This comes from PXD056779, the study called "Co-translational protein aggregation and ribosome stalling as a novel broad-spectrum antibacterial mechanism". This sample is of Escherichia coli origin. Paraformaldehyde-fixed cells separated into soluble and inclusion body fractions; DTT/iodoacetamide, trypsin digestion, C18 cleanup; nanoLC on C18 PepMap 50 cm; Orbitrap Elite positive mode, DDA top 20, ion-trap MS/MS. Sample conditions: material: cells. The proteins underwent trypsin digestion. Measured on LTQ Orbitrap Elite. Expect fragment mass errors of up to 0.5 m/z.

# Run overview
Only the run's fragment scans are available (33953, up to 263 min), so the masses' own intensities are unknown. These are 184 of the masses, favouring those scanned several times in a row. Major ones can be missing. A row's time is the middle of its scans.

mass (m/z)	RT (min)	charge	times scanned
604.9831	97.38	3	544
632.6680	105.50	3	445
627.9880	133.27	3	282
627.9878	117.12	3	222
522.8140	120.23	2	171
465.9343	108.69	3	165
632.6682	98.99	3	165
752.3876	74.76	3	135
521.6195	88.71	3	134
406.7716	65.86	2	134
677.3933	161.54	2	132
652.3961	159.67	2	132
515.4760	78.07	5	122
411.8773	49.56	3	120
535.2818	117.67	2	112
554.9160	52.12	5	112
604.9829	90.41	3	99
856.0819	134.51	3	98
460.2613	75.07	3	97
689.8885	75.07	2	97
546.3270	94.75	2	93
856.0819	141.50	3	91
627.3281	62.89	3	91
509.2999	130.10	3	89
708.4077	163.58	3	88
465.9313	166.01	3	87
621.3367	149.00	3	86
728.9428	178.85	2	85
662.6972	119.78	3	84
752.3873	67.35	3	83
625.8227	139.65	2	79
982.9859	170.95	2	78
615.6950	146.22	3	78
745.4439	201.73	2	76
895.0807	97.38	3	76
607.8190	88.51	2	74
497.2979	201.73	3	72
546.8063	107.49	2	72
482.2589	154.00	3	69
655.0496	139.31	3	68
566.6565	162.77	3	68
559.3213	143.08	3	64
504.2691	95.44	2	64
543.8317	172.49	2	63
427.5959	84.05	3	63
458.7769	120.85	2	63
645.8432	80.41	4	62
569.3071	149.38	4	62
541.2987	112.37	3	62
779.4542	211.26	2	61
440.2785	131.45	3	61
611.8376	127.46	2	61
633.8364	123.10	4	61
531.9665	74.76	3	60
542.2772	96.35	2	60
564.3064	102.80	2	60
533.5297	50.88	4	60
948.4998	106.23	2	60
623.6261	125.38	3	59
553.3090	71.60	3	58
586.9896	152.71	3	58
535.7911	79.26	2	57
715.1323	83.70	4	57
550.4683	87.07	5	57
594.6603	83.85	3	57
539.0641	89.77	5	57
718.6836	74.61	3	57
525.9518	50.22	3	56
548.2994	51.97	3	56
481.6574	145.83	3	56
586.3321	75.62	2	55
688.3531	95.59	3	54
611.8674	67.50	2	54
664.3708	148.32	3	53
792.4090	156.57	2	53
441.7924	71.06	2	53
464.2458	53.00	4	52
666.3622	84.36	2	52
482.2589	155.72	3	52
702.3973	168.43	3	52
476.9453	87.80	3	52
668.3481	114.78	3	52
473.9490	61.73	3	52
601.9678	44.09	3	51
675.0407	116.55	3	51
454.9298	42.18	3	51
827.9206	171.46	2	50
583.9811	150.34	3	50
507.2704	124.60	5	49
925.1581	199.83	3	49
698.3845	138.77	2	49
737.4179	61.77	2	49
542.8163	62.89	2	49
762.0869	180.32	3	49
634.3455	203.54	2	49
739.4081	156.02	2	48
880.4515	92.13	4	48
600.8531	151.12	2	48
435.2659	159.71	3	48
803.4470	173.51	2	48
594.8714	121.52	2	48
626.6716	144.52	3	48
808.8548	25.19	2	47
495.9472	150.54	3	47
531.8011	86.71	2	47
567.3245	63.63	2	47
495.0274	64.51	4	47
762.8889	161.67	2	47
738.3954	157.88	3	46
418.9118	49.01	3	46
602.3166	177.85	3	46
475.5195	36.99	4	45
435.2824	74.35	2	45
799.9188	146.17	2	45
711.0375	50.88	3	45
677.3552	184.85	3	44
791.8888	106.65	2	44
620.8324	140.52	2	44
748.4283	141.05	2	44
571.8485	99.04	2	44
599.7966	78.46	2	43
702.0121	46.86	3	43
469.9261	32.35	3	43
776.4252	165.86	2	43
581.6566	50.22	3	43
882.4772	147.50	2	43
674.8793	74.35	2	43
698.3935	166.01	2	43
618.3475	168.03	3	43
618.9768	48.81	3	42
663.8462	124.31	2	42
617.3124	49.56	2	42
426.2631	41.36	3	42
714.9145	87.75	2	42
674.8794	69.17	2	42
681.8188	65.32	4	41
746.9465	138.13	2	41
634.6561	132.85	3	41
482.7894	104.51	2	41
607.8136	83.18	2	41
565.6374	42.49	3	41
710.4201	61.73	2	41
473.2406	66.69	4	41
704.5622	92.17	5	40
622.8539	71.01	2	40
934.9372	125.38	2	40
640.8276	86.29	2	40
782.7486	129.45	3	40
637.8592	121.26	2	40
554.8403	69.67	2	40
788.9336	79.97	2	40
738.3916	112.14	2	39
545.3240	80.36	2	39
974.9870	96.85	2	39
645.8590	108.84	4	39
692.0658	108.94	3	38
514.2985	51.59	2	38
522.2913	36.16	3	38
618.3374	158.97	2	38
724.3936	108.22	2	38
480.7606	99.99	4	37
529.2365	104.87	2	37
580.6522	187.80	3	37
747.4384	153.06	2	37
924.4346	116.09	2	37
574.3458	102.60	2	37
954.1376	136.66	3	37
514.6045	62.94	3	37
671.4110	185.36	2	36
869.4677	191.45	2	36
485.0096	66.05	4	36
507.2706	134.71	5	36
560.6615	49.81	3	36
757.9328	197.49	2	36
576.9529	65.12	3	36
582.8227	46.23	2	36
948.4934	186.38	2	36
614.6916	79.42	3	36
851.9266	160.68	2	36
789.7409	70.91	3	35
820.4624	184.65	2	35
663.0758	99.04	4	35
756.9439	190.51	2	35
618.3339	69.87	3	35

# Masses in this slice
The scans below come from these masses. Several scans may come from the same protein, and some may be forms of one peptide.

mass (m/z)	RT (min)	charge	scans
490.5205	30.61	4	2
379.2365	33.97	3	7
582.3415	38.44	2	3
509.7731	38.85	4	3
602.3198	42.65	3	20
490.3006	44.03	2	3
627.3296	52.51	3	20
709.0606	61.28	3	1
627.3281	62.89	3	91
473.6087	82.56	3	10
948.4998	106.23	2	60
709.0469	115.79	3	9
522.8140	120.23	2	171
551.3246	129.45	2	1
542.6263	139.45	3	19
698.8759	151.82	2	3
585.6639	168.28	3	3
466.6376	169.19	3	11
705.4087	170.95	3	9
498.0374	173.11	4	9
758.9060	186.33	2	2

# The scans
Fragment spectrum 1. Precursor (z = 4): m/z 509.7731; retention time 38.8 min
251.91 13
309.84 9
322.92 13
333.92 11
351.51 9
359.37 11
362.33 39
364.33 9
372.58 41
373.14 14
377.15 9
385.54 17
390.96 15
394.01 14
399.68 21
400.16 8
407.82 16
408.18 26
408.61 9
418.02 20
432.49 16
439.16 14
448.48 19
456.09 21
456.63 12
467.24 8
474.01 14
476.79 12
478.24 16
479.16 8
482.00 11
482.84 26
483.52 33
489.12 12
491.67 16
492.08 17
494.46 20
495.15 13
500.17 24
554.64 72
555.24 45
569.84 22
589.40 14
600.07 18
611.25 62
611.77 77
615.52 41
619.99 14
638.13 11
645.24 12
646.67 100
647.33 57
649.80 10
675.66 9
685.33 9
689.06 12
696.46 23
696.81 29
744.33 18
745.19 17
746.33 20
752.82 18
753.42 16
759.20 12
Peak labels: no assignments
Top candidate: no confident match

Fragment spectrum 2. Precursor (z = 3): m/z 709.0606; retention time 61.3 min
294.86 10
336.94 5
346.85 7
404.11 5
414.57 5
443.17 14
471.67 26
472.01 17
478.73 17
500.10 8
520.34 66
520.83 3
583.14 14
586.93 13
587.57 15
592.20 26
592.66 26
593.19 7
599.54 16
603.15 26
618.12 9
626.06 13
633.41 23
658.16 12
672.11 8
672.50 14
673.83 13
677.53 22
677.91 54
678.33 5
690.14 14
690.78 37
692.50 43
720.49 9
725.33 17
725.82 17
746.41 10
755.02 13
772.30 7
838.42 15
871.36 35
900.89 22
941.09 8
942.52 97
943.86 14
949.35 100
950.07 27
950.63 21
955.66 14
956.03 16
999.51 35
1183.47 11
Peak labels:
ion	m/z
y6	618.12
y8	746.41
y10	942.52
y10^2	471.67
y14^2	690.14
y18^2	900.89
y19^2	949.35
y20^2	999.51
b9	955.66
b11	1183.47
b11^2	592.66
b13^2	690.78
b4-H2O	404.11
b17-H2O^2	838.42
Top candidate: KVPPEPVHADIPVGAVSDVKA
Reliability: 90%
Source protein: Melibiose permease (melB, P02921)

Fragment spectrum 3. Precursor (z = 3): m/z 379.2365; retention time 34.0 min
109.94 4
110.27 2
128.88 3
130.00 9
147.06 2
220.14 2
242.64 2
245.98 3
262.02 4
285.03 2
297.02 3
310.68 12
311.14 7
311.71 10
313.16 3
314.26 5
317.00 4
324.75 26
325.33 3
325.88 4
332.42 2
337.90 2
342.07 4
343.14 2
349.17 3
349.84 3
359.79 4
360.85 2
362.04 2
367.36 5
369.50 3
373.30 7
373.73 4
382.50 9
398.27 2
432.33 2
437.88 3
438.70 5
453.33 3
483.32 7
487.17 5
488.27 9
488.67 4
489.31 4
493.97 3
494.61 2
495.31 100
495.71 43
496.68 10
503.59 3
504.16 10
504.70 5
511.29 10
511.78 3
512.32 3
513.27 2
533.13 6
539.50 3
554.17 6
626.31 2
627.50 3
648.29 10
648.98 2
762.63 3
Peak labels:
ion	m/z
y1	147.06
y2	262.02
y4	488.27
y5^2	313.16
b3	398.27
b4	511.29
b5	648.29
b5^2	324.75
b8^2	495.31
y1-NH3	130.00
immonium H	109.94
Top candidate: RIQIHLLDK
Reliability: 99%
Source protein: Melibiose permease (melB, P02921)

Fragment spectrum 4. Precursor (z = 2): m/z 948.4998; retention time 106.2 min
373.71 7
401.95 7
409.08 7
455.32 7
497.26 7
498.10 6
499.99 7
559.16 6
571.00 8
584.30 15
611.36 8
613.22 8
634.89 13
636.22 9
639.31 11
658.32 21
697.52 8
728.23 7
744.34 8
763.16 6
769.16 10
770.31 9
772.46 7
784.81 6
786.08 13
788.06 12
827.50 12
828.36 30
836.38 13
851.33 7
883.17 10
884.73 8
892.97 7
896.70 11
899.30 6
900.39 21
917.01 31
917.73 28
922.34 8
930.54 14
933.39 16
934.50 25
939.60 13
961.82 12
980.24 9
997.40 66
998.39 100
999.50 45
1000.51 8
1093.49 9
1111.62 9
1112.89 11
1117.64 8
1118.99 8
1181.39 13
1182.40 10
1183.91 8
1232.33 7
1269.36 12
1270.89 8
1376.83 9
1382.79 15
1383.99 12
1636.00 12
Peak labels:
ion	m/z
y3	409.08
y6	763.16
y7	900.39
y8	997.40
y10	1181.39
y15^2	828.36
b8	786.08
b9	899.30
b14^2	744.34
y8-NH3	980.24
b5-H2O	497.26
b8-NH3	769.16
y11^2 or y5	634.89
parent-H2O^2	939.60
y10+i	1182.40
Top candidate: IQSGELSAIPHQLIM[Oxidation]DK
Reliability: 98%
Source protein: D-tagatose-1,6-bisphosphate aldolase subunit GatZ (gatZ, P0C8J8)

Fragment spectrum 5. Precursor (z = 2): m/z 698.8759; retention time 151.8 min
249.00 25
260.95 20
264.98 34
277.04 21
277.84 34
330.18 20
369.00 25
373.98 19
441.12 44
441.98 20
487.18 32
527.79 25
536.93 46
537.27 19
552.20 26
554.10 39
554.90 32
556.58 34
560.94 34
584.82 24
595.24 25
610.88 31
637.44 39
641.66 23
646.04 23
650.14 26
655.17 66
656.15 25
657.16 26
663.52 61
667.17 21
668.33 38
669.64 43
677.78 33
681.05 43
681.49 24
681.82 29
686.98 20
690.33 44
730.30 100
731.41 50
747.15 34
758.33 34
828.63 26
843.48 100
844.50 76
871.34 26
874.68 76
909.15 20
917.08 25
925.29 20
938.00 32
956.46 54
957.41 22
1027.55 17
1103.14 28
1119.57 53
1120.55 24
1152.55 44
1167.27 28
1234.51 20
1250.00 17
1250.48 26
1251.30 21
Peak labels:
ion	m/z
y4	487.18
y6	730.30
y7	843.48
y8	956.46
y9	1119.57
b3	441.12
b4	554.10
b5	667.17
b10	1250.48
b2-NH3	260.95
b4-NH3	537.27
b5-NH3	650.14
y6+i	731.41
y8+i	957.41
y9+i	1120.55
b10+i	1251.30
Top candidate: YNYLINQ[Deamidated]LNIK
Reliability: 55%
Other candidates: YNYLIN[Deamidated]QLNIK, 35%; YNYLINQLN[Deamidated]IK, 5%
Source protein: Outer membrane protein TolC (tolC, P02930)

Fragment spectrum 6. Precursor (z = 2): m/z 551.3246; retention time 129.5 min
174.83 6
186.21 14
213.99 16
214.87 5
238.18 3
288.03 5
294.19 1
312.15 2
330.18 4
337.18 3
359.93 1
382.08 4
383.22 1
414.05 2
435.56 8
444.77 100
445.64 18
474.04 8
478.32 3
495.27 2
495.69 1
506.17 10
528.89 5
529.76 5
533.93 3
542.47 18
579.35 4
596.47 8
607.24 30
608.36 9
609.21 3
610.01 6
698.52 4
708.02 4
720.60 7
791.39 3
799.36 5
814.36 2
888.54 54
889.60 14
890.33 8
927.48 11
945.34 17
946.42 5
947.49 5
Peak labels:
ion	m/z
y1	174.83
y2	288.03
y4	506.17
y5	607.24
y7	791.39
y8	888.54
y8^2	444.77
y9	945.34
b2	213.99
b4	382.08
b5	495.27
b6	596.47
b8	814.36
b9	927.48
a2	186.21
parent-H2O^2	542.47
b4+i	383.22
y5+i	608.36
y8+i	889.60
y9+i	946.42
Top candidate: [Carbamidomethyl]-VGPALTFALR
Reliability: 80%
Source protein: D-tagatose-1,6-bisphosphate aldolase subunit GatZ (gatZ, P0C8J8) (or a close relative), if the peptide is right

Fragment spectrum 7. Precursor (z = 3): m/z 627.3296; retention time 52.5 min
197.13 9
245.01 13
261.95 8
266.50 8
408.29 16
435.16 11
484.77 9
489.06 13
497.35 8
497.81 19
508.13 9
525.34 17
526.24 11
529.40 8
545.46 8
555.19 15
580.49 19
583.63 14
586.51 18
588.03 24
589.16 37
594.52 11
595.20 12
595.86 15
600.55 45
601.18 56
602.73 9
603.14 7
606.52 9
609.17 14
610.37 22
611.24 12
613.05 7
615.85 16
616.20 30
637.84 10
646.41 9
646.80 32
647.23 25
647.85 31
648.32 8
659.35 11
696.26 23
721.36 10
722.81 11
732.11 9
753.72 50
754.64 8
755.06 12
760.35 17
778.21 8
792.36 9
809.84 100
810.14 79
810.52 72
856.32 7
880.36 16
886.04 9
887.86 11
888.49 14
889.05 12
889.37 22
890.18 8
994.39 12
Peak labels:
ion	m/z
y5	609.17
y8	880.36
y9	994.39
y9^2	497.81
y10^2	555.19
y12^2	646.80
y13^2	696.26
y14^2	753.72
y15^2	809.84
b2	261.95
b6	659.35
b10^2	529.40
b4 or y9-H2O^2	489.06
Top candidate: NM[Oxidation]INVALNNGTLQ[Deamidated]HPVK
Reliability: 65%
Other candidates: NM[Oxidation]INVALNN[Deamidated]GTLQHPVK, 25%
Source protein: Small ribosomal subunit protein uS5 (rpsE, P0A7W3)

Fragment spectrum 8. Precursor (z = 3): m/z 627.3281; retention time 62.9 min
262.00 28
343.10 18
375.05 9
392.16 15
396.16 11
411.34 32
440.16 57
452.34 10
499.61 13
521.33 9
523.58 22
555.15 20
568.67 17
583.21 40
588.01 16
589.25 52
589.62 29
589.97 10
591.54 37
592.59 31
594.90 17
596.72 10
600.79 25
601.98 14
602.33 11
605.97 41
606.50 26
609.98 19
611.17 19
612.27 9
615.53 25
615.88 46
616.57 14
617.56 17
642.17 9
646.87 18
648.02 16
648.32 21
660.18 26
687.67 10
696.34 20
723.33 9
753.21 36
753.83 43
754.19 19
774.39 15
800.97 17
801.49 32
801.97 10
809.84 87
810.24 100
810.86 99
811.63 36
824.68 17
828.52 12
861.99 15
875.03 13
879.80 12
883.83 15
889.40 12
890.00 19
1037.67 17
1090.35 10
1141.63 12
Peak labels:
ion	m/z
y3	343.10
y8^2	440.16
y10^2	555.15
y12^2	646.87
y13^2	696.34
y14^2	753.83
y15^2	810.24
y16^2	883.83
y16^3	589.62
b2	262.00
b3	375.05
Top candidate: NM[Oxidation]INVALNN[Deamidated]GTLQHPVK
Reliability: 90%
Other candidates: NM[Oxidation]INVALN[Deamidated]NGTLQHPVK, 5%
Source protein: Small ribosomal subunit protein uS5 (rpsE, P0A7W3)

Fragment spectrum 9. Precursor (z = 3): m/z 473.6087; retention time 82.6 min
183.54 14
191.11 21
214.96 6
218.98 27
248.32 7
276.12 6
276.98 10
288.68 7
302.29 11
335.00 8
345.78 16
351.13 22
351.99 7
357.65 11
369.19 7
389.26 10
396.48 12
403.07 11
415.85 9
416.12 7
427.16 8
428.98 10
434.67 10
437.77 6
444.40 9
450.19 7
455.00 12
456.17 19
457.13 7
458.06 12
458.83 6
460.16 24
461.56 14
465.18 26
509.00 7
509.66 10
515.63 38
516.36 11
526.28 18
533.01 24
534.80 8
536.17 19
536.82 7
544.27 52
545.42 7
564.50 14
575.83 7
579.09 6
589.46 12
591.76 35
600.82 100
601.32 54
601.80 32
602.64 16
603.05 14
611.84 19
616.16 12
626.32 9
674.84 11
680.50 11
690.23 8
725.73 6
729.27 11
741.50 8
Peak labels:
ion	m/z
y2	276.12
y3	389.26
y4	460.16
y5	589.46
y6	690.23
y6^2	345.78
y9^2	509.00
y10^2	544.27
y11^2	600.82
b2	218.98
b8^2	415.85
b10^2	515.63
a2	191.11
Top candidate: AFIARGLTEALTR
Reliability: 99%
Source protein: D-tagatose-1,6-bisphosphate aldolase subunit GatZ (gatZ, P0C8J8)

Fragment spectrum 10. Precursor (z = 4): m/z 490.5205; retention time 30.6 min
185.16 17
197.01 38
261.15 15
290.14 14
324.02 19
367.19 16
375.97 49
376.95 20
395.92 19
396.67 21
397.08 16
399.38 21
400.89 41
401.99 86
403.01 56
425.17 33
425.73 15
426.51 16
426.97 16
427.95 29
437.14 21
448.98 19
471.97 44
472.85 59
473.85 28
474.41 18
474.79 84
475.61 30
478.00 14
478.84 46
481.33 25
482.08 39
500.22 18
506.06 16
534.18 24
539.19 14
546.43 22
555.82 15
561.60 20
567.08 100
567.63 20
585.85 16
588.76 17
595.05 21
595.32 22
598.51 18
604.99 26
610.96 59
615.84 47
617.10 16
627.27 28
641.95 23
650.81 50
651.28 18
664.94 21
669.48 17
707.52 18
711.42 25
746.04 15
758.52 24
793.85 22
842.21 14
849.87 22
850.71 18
Peak labels:
ion	m/z
y5	546.43
y7	758.52
b11^2	650.81
b12^2	707.52
b12^3	471.97
y2 or b2	261.15
b15^3 or y15^3	567.08
b15^2 or y15^2	849.87
Top candidate: LM[Oxidation]HIHENRPGVLTALNK
Reliability: 25%
Source protein: D-3-phosphoglycerate dehydrogenase (serA, P0A9T2), if the peptide is right

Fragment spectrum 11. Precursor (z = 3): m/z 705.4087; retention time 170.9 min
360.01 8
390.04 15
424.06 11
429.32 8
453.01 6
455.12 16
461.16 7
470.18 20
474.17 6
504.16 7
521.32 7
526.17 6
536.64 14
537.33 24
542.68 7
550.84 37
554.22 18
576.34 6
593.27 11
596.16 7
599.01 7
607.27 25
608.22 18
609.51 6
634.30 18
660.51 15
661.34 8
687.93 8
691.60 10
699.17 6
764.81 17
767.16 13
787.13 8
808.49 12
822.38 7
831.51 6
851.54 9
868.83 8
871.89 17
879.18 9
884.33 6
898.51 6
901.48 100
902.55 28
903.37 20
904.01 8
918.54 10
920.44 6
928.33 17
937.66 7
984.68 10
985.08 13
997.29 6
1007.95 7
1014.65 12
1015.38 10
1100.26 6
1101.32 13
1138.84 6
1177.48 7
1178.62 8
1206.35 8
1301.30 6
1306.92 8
Peak labels:
ion	m/z
y8	901.48
y9	1014.65
y11	1306.92
y13^2	767.16
b7	808.49
b8	937.66
b9^2	550.84
b10^2	607.27
b16^2	928.33
b17^2	984.68
b8-NH3	920.44
y8+i	902.55
Top candidate: LNKEPIIEYLNSN[Deamidated]IVLLK
Reliability: 50%
Other candidates: LNKEPIIEYLN[Deamidated]SNIVLLK, 40%
Source protein: Aconitate hydratase B (acnB, P36683)

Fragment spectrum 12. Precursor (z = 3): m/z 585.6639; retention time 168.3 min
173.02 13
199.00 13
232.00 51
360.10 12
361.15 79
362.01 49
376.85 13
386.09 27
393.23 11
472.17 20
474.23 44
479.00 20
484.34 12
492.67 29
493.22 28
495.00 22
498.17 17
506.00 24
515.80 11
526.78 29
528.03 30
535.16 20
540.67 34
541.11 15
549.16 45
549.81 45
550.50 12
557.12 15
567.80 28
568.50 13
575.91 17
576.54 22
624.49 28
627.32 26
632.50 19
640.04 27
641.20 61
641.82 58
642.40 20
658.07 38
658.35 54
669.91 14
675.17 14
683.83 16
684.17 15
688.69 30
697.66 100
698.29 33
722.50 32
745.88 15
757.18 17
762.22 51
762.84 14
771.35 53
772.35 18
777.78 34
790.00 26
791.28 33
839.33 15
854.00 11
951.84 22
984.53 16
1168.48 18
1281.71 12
Peak labels:
ion	m/z
y4	474.23
y6	658.35
y10^2	535.16
b6	557.12
b11^2	549.16
b12	1168.48
b13	1281.71
b13^2	641.20
b16^2	791.28
b12-H2O^2	575.91
b13-H2O^2	632.50
Top candidate: GNDAAKEQVLAAISLVR
Reliability: 50%
Other candidates: GNDAAKEQVALAISLVR, 35%
Source protein: Inorganic triphosphatase (ygiF, P30871), if the peptide is right

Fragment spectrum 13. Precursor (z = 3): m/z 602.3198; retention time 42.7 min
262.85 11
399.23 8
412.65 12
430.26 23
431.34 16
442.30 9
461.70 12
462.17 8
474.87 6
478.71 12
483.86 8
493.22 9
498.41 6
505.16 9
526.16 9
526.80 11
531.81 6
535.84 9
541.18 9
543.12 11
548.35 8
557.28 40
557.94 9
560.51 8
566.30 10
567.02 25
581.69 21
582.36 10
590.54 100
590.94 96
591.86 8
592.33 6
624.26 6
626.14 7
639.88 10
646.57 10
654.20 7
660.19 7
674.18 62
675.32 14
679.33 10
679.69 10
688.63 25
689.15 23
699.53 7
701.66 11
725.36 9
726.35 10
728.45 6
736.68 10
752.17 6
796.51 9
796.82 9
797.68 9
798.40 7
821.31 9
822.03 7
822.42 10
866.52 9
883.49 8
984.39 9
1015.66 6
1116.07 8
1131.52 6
Peak labels:
ion	m/z
y4	430.26
y6	674.18
y7	821.31
y8^2	461.70
y9^2	505.16
y11^2	590.54
y12^2	639.88
y15^2	796.82
b7	725.36
b8	796.51
b8^2	399.23
b9	883.49
b9^2	442.30
b10	984.39
b10^2	493.22
b11	1131.52
b11^2	566.30
b13^2	688.63
b10-H2O^2	483.86
b11-H2O^2	557.28
y5-H2O or y10^2	541.18
y6+i	675.32
Top candidate: LVKGEVVASTFDEPASR
Reliability: 99%
Source protein: Transcription termination factor Rho (rho, P0AG32)

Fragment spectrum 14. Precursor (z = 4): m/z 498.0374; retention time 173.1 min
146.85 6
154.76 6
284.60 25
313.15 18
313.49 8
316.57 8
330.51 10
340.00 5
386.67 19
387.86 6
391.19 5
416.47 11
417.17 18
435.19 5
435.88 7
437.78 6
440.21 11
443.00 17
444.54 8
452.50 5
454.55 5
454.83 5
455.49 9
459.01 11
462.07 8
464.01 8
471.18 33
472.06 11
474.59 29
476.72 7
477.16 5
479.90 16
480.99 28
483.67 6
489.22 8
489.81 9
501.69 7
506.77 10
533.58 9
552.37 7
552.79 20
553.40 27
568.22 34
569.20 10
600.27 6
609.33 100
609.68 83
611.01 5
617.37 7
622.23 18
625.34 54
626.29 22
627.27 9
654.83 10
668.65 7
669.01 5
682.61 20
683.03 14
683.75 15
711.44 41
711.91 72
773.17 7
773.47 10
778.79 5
Peak labels:
ion	m/z
y5	471.18
y6	568.22
y6^2	284.60
y7	625.34
y7^2	313.15
y8^2	386.67
y12^3	417.17
y13^2	682.61
b10^2	552.79
b11^2	609.33
b12^2	683.03
b13^2	711.44
y13^3 or b12^3	455.49
y5+i	472.06
y6+i	569.20
Top candidate: LRGDALDHLLIFGPPGLGK
Reliability: 99%
Source protein: Holliday junction branch migration complex subunit RuvB (ruvB, P0A813)

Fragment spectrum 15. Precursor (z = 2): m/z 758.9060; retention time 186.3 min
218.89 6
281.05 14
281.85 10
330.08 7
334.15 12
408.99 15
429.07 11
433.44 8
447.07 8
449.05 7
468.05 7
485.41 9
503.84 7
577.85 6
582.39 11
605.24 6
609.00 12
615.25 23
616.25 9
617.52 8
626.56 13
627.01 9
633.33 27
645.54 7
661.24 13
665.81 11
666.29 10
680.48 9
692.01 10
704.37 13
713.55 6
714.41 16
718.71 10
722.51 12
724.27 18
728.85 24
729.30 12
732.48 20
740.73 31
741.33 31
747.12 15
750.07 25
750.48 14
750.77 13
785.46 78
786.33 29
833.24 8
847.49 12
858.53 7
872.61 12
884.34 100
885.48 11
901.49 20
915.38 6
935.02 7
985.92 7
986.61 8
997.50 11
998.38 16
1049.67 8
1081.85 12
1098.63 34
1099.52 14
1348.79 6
Peak labels:
ion	m/z
y4	468.05
y7	785.46
y8	884.34
y9	997.50
y10	1098.63
y12	1348.79
b6	633.33
b7	732.48
b10	1049.67
b7-H2O	714.41
a6	605.24
y5 or b6-H2O	615.25
parent-H2O^2	750.07
y7+i	786.33
y8+i	885.48
y10+i	1099.52
Top candidate: APSYTLVGLFTGYK
Reliability: 99%
Source protein: Pyrroloquinoline quinone transporter (pqqU, P76115)

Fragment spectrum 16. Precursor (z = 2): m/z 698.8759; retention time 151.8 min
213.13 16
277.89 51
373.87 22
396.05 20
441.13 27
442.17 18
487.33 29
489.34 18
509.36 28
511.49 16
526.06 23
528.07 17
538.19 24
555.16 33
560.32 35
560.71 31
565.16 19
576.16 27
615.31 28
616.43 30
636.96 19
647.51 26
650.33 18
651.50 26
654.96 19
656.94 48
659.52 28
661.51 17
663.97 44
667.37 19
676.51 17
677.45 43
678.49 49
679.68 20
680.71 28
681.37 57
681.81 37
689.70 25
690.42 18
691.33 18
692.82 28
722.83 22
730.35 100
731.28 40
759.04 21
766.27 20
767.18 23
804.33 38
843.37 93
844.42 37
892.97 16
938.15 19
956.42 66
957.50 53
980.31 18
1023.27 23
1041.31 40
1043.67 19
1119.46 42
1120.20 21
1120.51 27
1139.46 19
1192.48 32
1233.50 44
Peak labels:
ion	m/z
y3	373.87
y4	487.33
y5	616.43
y6	730.35
y7	843.37
y8	956.42
y9	1119.46
y9^2	560.32
y10	1233.50
b2	277.89
b3	441.13
b5	667.37
b8	1023.27
b5-NH3	650.33
a4	526.06
parent-H2O^2	689.70
y6+i	731.28
y7+i	844.42
Top candidate: YNYLINQ[Deamidated]LNIK
Reliability: 55%
Other candidates: YNYLIN[Deamidated]QLNIK, 45%
Source protein: Outer membrane protein TolC (tolC, P02930)

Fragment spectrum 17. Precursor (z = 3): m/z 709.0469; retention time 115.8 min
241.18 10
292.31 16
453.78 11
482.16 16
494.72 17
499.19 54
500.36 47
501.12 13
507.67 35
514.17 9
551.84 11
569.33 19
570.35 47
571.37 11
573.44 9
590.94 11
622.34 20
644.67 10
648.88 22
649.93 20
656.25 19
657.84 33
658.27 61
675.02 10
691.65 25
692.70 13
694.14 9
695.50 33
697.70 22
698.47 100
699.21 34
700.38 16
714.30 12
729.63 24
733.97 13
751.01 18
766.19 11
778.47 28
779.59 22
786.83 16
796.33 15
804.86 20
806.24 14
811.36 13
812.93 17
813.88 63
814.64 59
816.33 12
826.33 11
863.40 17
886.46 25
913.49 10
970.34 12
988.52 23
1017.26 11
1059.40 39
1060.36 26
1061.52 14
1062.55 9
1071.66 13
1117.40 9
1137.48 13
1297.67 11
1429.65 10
Peak labels:
ion	m/z
y4	499.19
y5	570.35
y6	698.47
y7	811.36
y11	1137.48
y11^2	569.33
b8	988.52
b8^2	494.72
b9	1059.40
b12^2	658.27
b13^2	714.30
b14^2	778.47
b15^2	813.88
b11^2 or b5-NH3	622.34
b12-H2O^2 or y18-H2O^3	648.88
y5+i	571.37
b9+i	1060.36
Top candidate: YSYQPHLVAPSALQAPINR
Reliability: 90%
Source protein: 2,4-dienoyl-CoA reductase [(2E)-enoyl-CoA-producing] (fadH, P42593)

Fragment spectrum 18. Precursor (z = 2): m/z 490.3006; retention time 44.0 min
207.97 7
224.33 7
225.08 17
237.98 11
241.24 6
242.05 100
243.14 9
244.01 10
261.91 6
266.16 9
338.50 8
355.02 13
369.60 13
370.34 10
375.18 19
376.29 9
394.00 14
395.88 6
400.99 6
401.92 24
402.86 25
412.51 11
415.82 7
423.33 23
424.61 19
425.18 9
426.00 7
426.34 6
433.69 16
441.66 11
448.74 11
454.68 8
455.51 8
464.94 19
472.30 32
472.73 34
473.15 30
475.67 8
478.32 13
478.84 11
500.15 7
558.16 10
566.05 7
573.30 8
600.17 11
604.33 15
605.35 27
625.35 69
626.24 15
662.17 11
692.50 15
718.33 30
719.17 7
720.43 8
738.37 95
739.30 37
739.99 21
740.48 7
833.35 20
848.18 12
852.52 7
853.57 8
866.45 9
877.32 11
Relative to scan 3, this peptide measures about 156.10 Da lighter. Shared peaks include that scan's y2. Moved by the same mass: that scan's b3 to 242.05 (b2 here), b4 to 355.02 (b3 here).
Peak labels:
ion	m/z
y2	261.91
y3	375.18
y5	625.35
y6	738.37
y6^2	369.60
y7	866.45
y7^2	433.69
b2	242.05
b3	355.02
b5	605.35
b6	718.33
b7	833.35
y2-H2O	244.01
b2-NH3	225.08
y5+i	626.24
b6+i	719.17
y6+i	739.30
Top candidate: IQIHLLDK
Reliability: 99%
Source protein: Melibiose permease (melB, P02921)

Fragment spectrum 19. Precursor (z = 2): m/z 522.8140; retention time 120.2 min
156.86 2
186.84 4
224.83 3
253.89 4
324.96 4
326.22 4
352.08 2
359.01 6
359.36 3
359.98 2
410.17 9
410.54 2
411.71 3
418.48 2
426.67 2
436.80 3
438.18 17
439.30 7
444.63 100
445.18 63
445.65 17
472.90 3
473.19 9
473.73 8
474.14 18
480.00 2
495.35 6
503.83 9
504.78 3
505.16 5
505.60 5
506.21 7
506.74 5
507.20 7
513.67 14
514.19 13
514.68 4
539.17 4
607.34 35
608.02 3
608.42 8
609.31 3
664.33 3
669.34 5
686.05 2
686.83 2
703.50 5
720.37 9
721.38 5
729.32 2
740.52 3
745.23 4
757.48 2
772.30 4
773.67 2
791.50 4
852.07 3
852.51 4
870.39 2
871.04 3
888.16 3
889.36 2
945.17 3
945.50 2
Peak labels:
ion	m/z
y4	506.21
y5	607.34
y6	720.37
y7	791.50
y8^2	444.63
y9	945.50
y9^2	473.19
b5	438.18
b6	539.17
b9	870.39
b9-H2O	852.51
a5	410.17
parent-H2O^2	513.67
b5+i	439.30
y6+i	721.38
Top candidate: VGPALTFALR
Reliability: 99%
Source protein: D-tagatose-1,6-bisphosphate aldolase subunit GatZ (gatZ, P0C8J8) (or a close relative)

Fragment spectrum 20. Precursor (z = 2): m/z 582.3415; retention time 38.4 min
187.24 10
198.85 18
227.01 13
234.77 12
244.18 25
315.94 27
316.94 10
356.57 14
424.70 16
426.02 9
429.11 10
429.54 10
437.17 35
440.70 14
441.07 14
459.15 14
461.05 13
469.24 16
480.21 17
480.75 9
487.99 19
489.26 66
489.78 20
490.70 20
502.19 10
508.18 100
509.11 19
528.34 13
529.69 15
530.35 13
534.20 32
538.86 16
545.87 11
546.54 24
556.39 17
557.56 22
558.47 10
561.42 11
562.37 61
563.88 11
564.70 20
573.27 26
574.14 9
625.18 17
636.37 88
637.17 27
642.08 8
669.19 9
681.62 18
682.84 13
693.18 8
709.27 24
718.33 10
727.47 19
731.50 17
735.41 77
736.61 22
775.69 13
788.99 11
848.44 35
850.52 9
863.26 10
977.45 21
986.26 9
Peak labels:
ion	m/z
y3	437.17
y4	508.18
y5	636.37
y6	735.41
y7	848.44
y7^2	424.70
y8	977.45
y8^2	489.26
y9^2	538.86
b3	315.94
b4	429.11
b5	528.34
b7	727.47
y6-NH3	718.33
b7-H2O	709.27
parent-H2O^2	573.27
y4+i	509.11
y5+i	637.17
y6+i	736.61
Top candidate: SVELVKAYVR
Reliability: 99%
Source protein: a variant or close relative of D-tagatose-1,6-bisphosphate aldolase subunit GatZ (gatZ, P0C8J8)

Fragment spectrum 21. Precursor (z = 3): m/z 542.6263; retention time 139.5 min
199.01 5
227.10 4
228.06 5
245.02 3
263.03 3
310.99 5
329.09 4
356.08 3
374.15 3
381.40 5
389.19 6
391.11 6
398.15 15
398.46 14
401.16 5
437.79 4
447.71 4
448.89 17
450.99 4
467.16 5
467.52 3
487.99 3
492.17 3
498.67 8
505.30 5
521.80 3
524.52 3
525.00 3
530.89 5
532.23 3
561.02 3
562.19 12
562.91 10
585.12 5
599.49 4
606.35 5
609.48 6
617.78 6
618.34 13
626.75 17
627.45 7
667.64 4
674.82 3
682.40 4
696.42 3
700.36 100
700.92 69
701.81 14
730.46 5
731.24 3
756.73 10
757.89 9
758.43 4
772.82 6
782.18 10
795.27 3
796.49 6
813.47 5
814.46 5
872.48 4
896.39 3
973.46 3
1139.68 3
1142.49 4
Peak labels:
ion	m/z
y7	795.27
y7^2	398.15
y8	896.39
y8^2	448.89
y10^2	562.19
y11^2	626.75
y12^2	700.36
y13^2	756.73
b2	227.10
b3	374.15
b6	730.46
Top candidate: ILFENLTPLHAN[Deamidated]SR
Reliability: 85%
Source protein: Transcription termination factor Rho (rho, P0AG32)

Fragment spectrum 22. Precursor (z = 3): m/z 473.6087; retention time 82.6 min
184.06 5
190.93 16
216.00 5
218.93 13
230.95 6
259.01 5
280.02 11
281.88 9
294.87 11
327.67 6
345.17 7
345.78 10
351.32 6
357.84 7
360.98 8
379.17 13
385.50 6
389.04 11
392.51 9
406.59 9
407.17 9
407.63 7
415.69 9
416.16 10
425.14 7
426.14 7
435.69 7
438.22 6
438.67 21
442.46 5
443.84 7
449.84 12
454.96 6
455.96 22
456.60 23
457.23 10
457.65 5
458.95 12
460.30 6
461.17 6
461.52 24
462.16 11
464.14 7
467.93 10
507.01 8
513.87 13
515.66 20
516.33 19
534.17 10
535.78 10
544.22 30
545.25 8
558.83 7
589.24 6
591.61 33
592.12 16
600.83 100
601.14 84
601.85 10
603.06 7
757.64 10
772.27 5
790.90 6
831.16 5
Same precursor as scan 9 and at about the same time. Recurring here: scan 9's b2, b8^2, b10^2, y4, y5, y6^2, y10^2 and y11^2.
Peak labels:
ion	m/z
y4	460.30
y5	589.24
y6^2	345.78
y10^2	544.22
y11^2	600.83
b2	218.93
b8^2	416.16
b10^2	515.66
b10-H2O^2	507.01
parent-H2O^3	467.93
Top candidate: AFIARGLTEALTR
Reliability: 99%
Source protein: D-tagatose-1,6-bisphosphate aldolase subunit GatZ (gatZ, P0C8J8)

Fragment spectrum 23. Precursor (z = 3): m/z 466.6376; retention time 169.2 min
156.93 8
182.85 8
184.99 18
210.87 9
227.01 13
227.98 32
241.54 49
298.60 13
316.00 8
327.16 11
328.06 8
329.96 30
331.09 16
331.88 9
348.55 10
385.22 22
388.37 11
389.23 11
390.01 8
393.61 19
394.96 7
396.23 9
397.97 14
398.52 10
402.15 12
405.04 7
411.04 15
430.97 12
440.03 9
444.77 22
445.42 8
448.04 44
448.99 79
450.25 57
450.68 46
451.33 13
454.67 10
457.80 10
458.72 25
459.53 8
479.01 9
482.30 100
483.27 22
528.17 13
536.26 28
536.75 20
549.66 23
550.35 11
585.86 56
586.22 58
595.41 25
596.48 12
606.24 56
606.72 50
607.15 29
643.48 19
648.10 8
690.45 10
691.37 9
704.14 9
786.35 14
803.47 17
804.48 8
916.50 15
Peak labels:
ion	m/z
y3	385.22
y4	482.30
y4^2	241.54
y5	595.41
y9^2	536.26
y10^2	586.22
b2	227.98
b3	327.16
b6	690.45
b7	803.47
b8	916.50
b8^2	458.72
y4+i	483.27
y5+i	596.48
Top candidate: LNVIHLILPPLR
Reliability: 99%
Source protein: Regulatory protein AtoC (atoC, Q06065)

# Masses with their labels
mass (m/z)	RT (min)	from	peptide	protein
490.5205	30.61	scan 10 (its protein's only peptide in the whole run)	LM[Oxidation]HIHENRPGVLTALNK (only a guess)	serA, if the peptide is right (rests on one peptide)
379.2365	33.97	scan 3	RIQIHLLDK	melB
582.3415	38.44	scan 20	SVELVKAYVR	a variant or close relative of gatZ
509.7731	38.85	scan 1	unlabelled	-
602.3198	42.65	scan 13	LVKGEVVASTFDEPASR	rho
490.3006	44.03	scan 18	IQIHLLDK	melB
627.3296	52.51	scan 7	NM[Oxidation]INVALNNGTLQ[Deamidated]HPVK (site uncertain)	rpsE
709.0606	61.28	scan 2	KVPPEPVHADIPVGAVSDVKA	melB
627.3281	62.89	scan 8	NM[Oxidation]INVALNN[Deamidated]GTLQHPVK (site uncertain)	rpsE
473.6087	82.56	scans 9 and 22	AFIARGLTEALTR	gatZ
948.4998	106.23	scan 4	IQSGELSAIPHQLIM[Oxidation]DK	gatZ
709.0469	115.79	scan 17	YSYQPHLVAPSALQAPINR	fadH
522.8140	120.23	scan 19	VGPALTFALR	gatZ (or a close relative)
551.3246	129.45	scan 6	[Carbamidomethyl]-VGPALTFALR (uncertain)	gatZ (or a close relative), if the peptide is right
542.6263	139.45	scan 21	ILFENLTPLHAN[Deamidated]SR	rho
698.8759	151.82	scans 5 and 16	YNYLINQ[Deamidated]LNIK (site uncertain)	tolC
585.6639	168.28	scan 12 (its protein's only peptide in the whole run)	GNDAAKEQVLAAISLVR (uncertain)	ygiF, if the peptide is right (rests on one peptide)
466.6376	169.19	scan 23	LNVIHLILPPLR	atoC
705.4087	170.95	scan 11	LNKEPIIEYLNSN[Deamidated]IVLLK (site uncertain)	acnB
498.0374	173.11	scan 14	LRGDALDHLLIFGPPGLGK	ruvB
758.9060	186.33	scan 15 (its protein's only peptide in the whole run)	APSYTLVGLFTGYK	pqqU (rests on one peptide)

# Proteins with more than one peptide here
- Scans 2, 3 and 18: 3 peptides of Melibiose permease (melB, P02921). These scans cover residues 442-450 and 453-473 of its 473 residues.
- Scans 4, 9, 19, 20 and 22: 4 peptides of D-tagatose-1,6-bisphosphate aldolase subunit GatZ (gatZ, P0C8J8) or of its close relatives. Scan 6 may belong here too.
- Scans 13 and 21: 2 peptides of Transcription termination factor Rho (rho, P0AG32). These scans cover residues 131-144 and 222-238 of its 419 residues.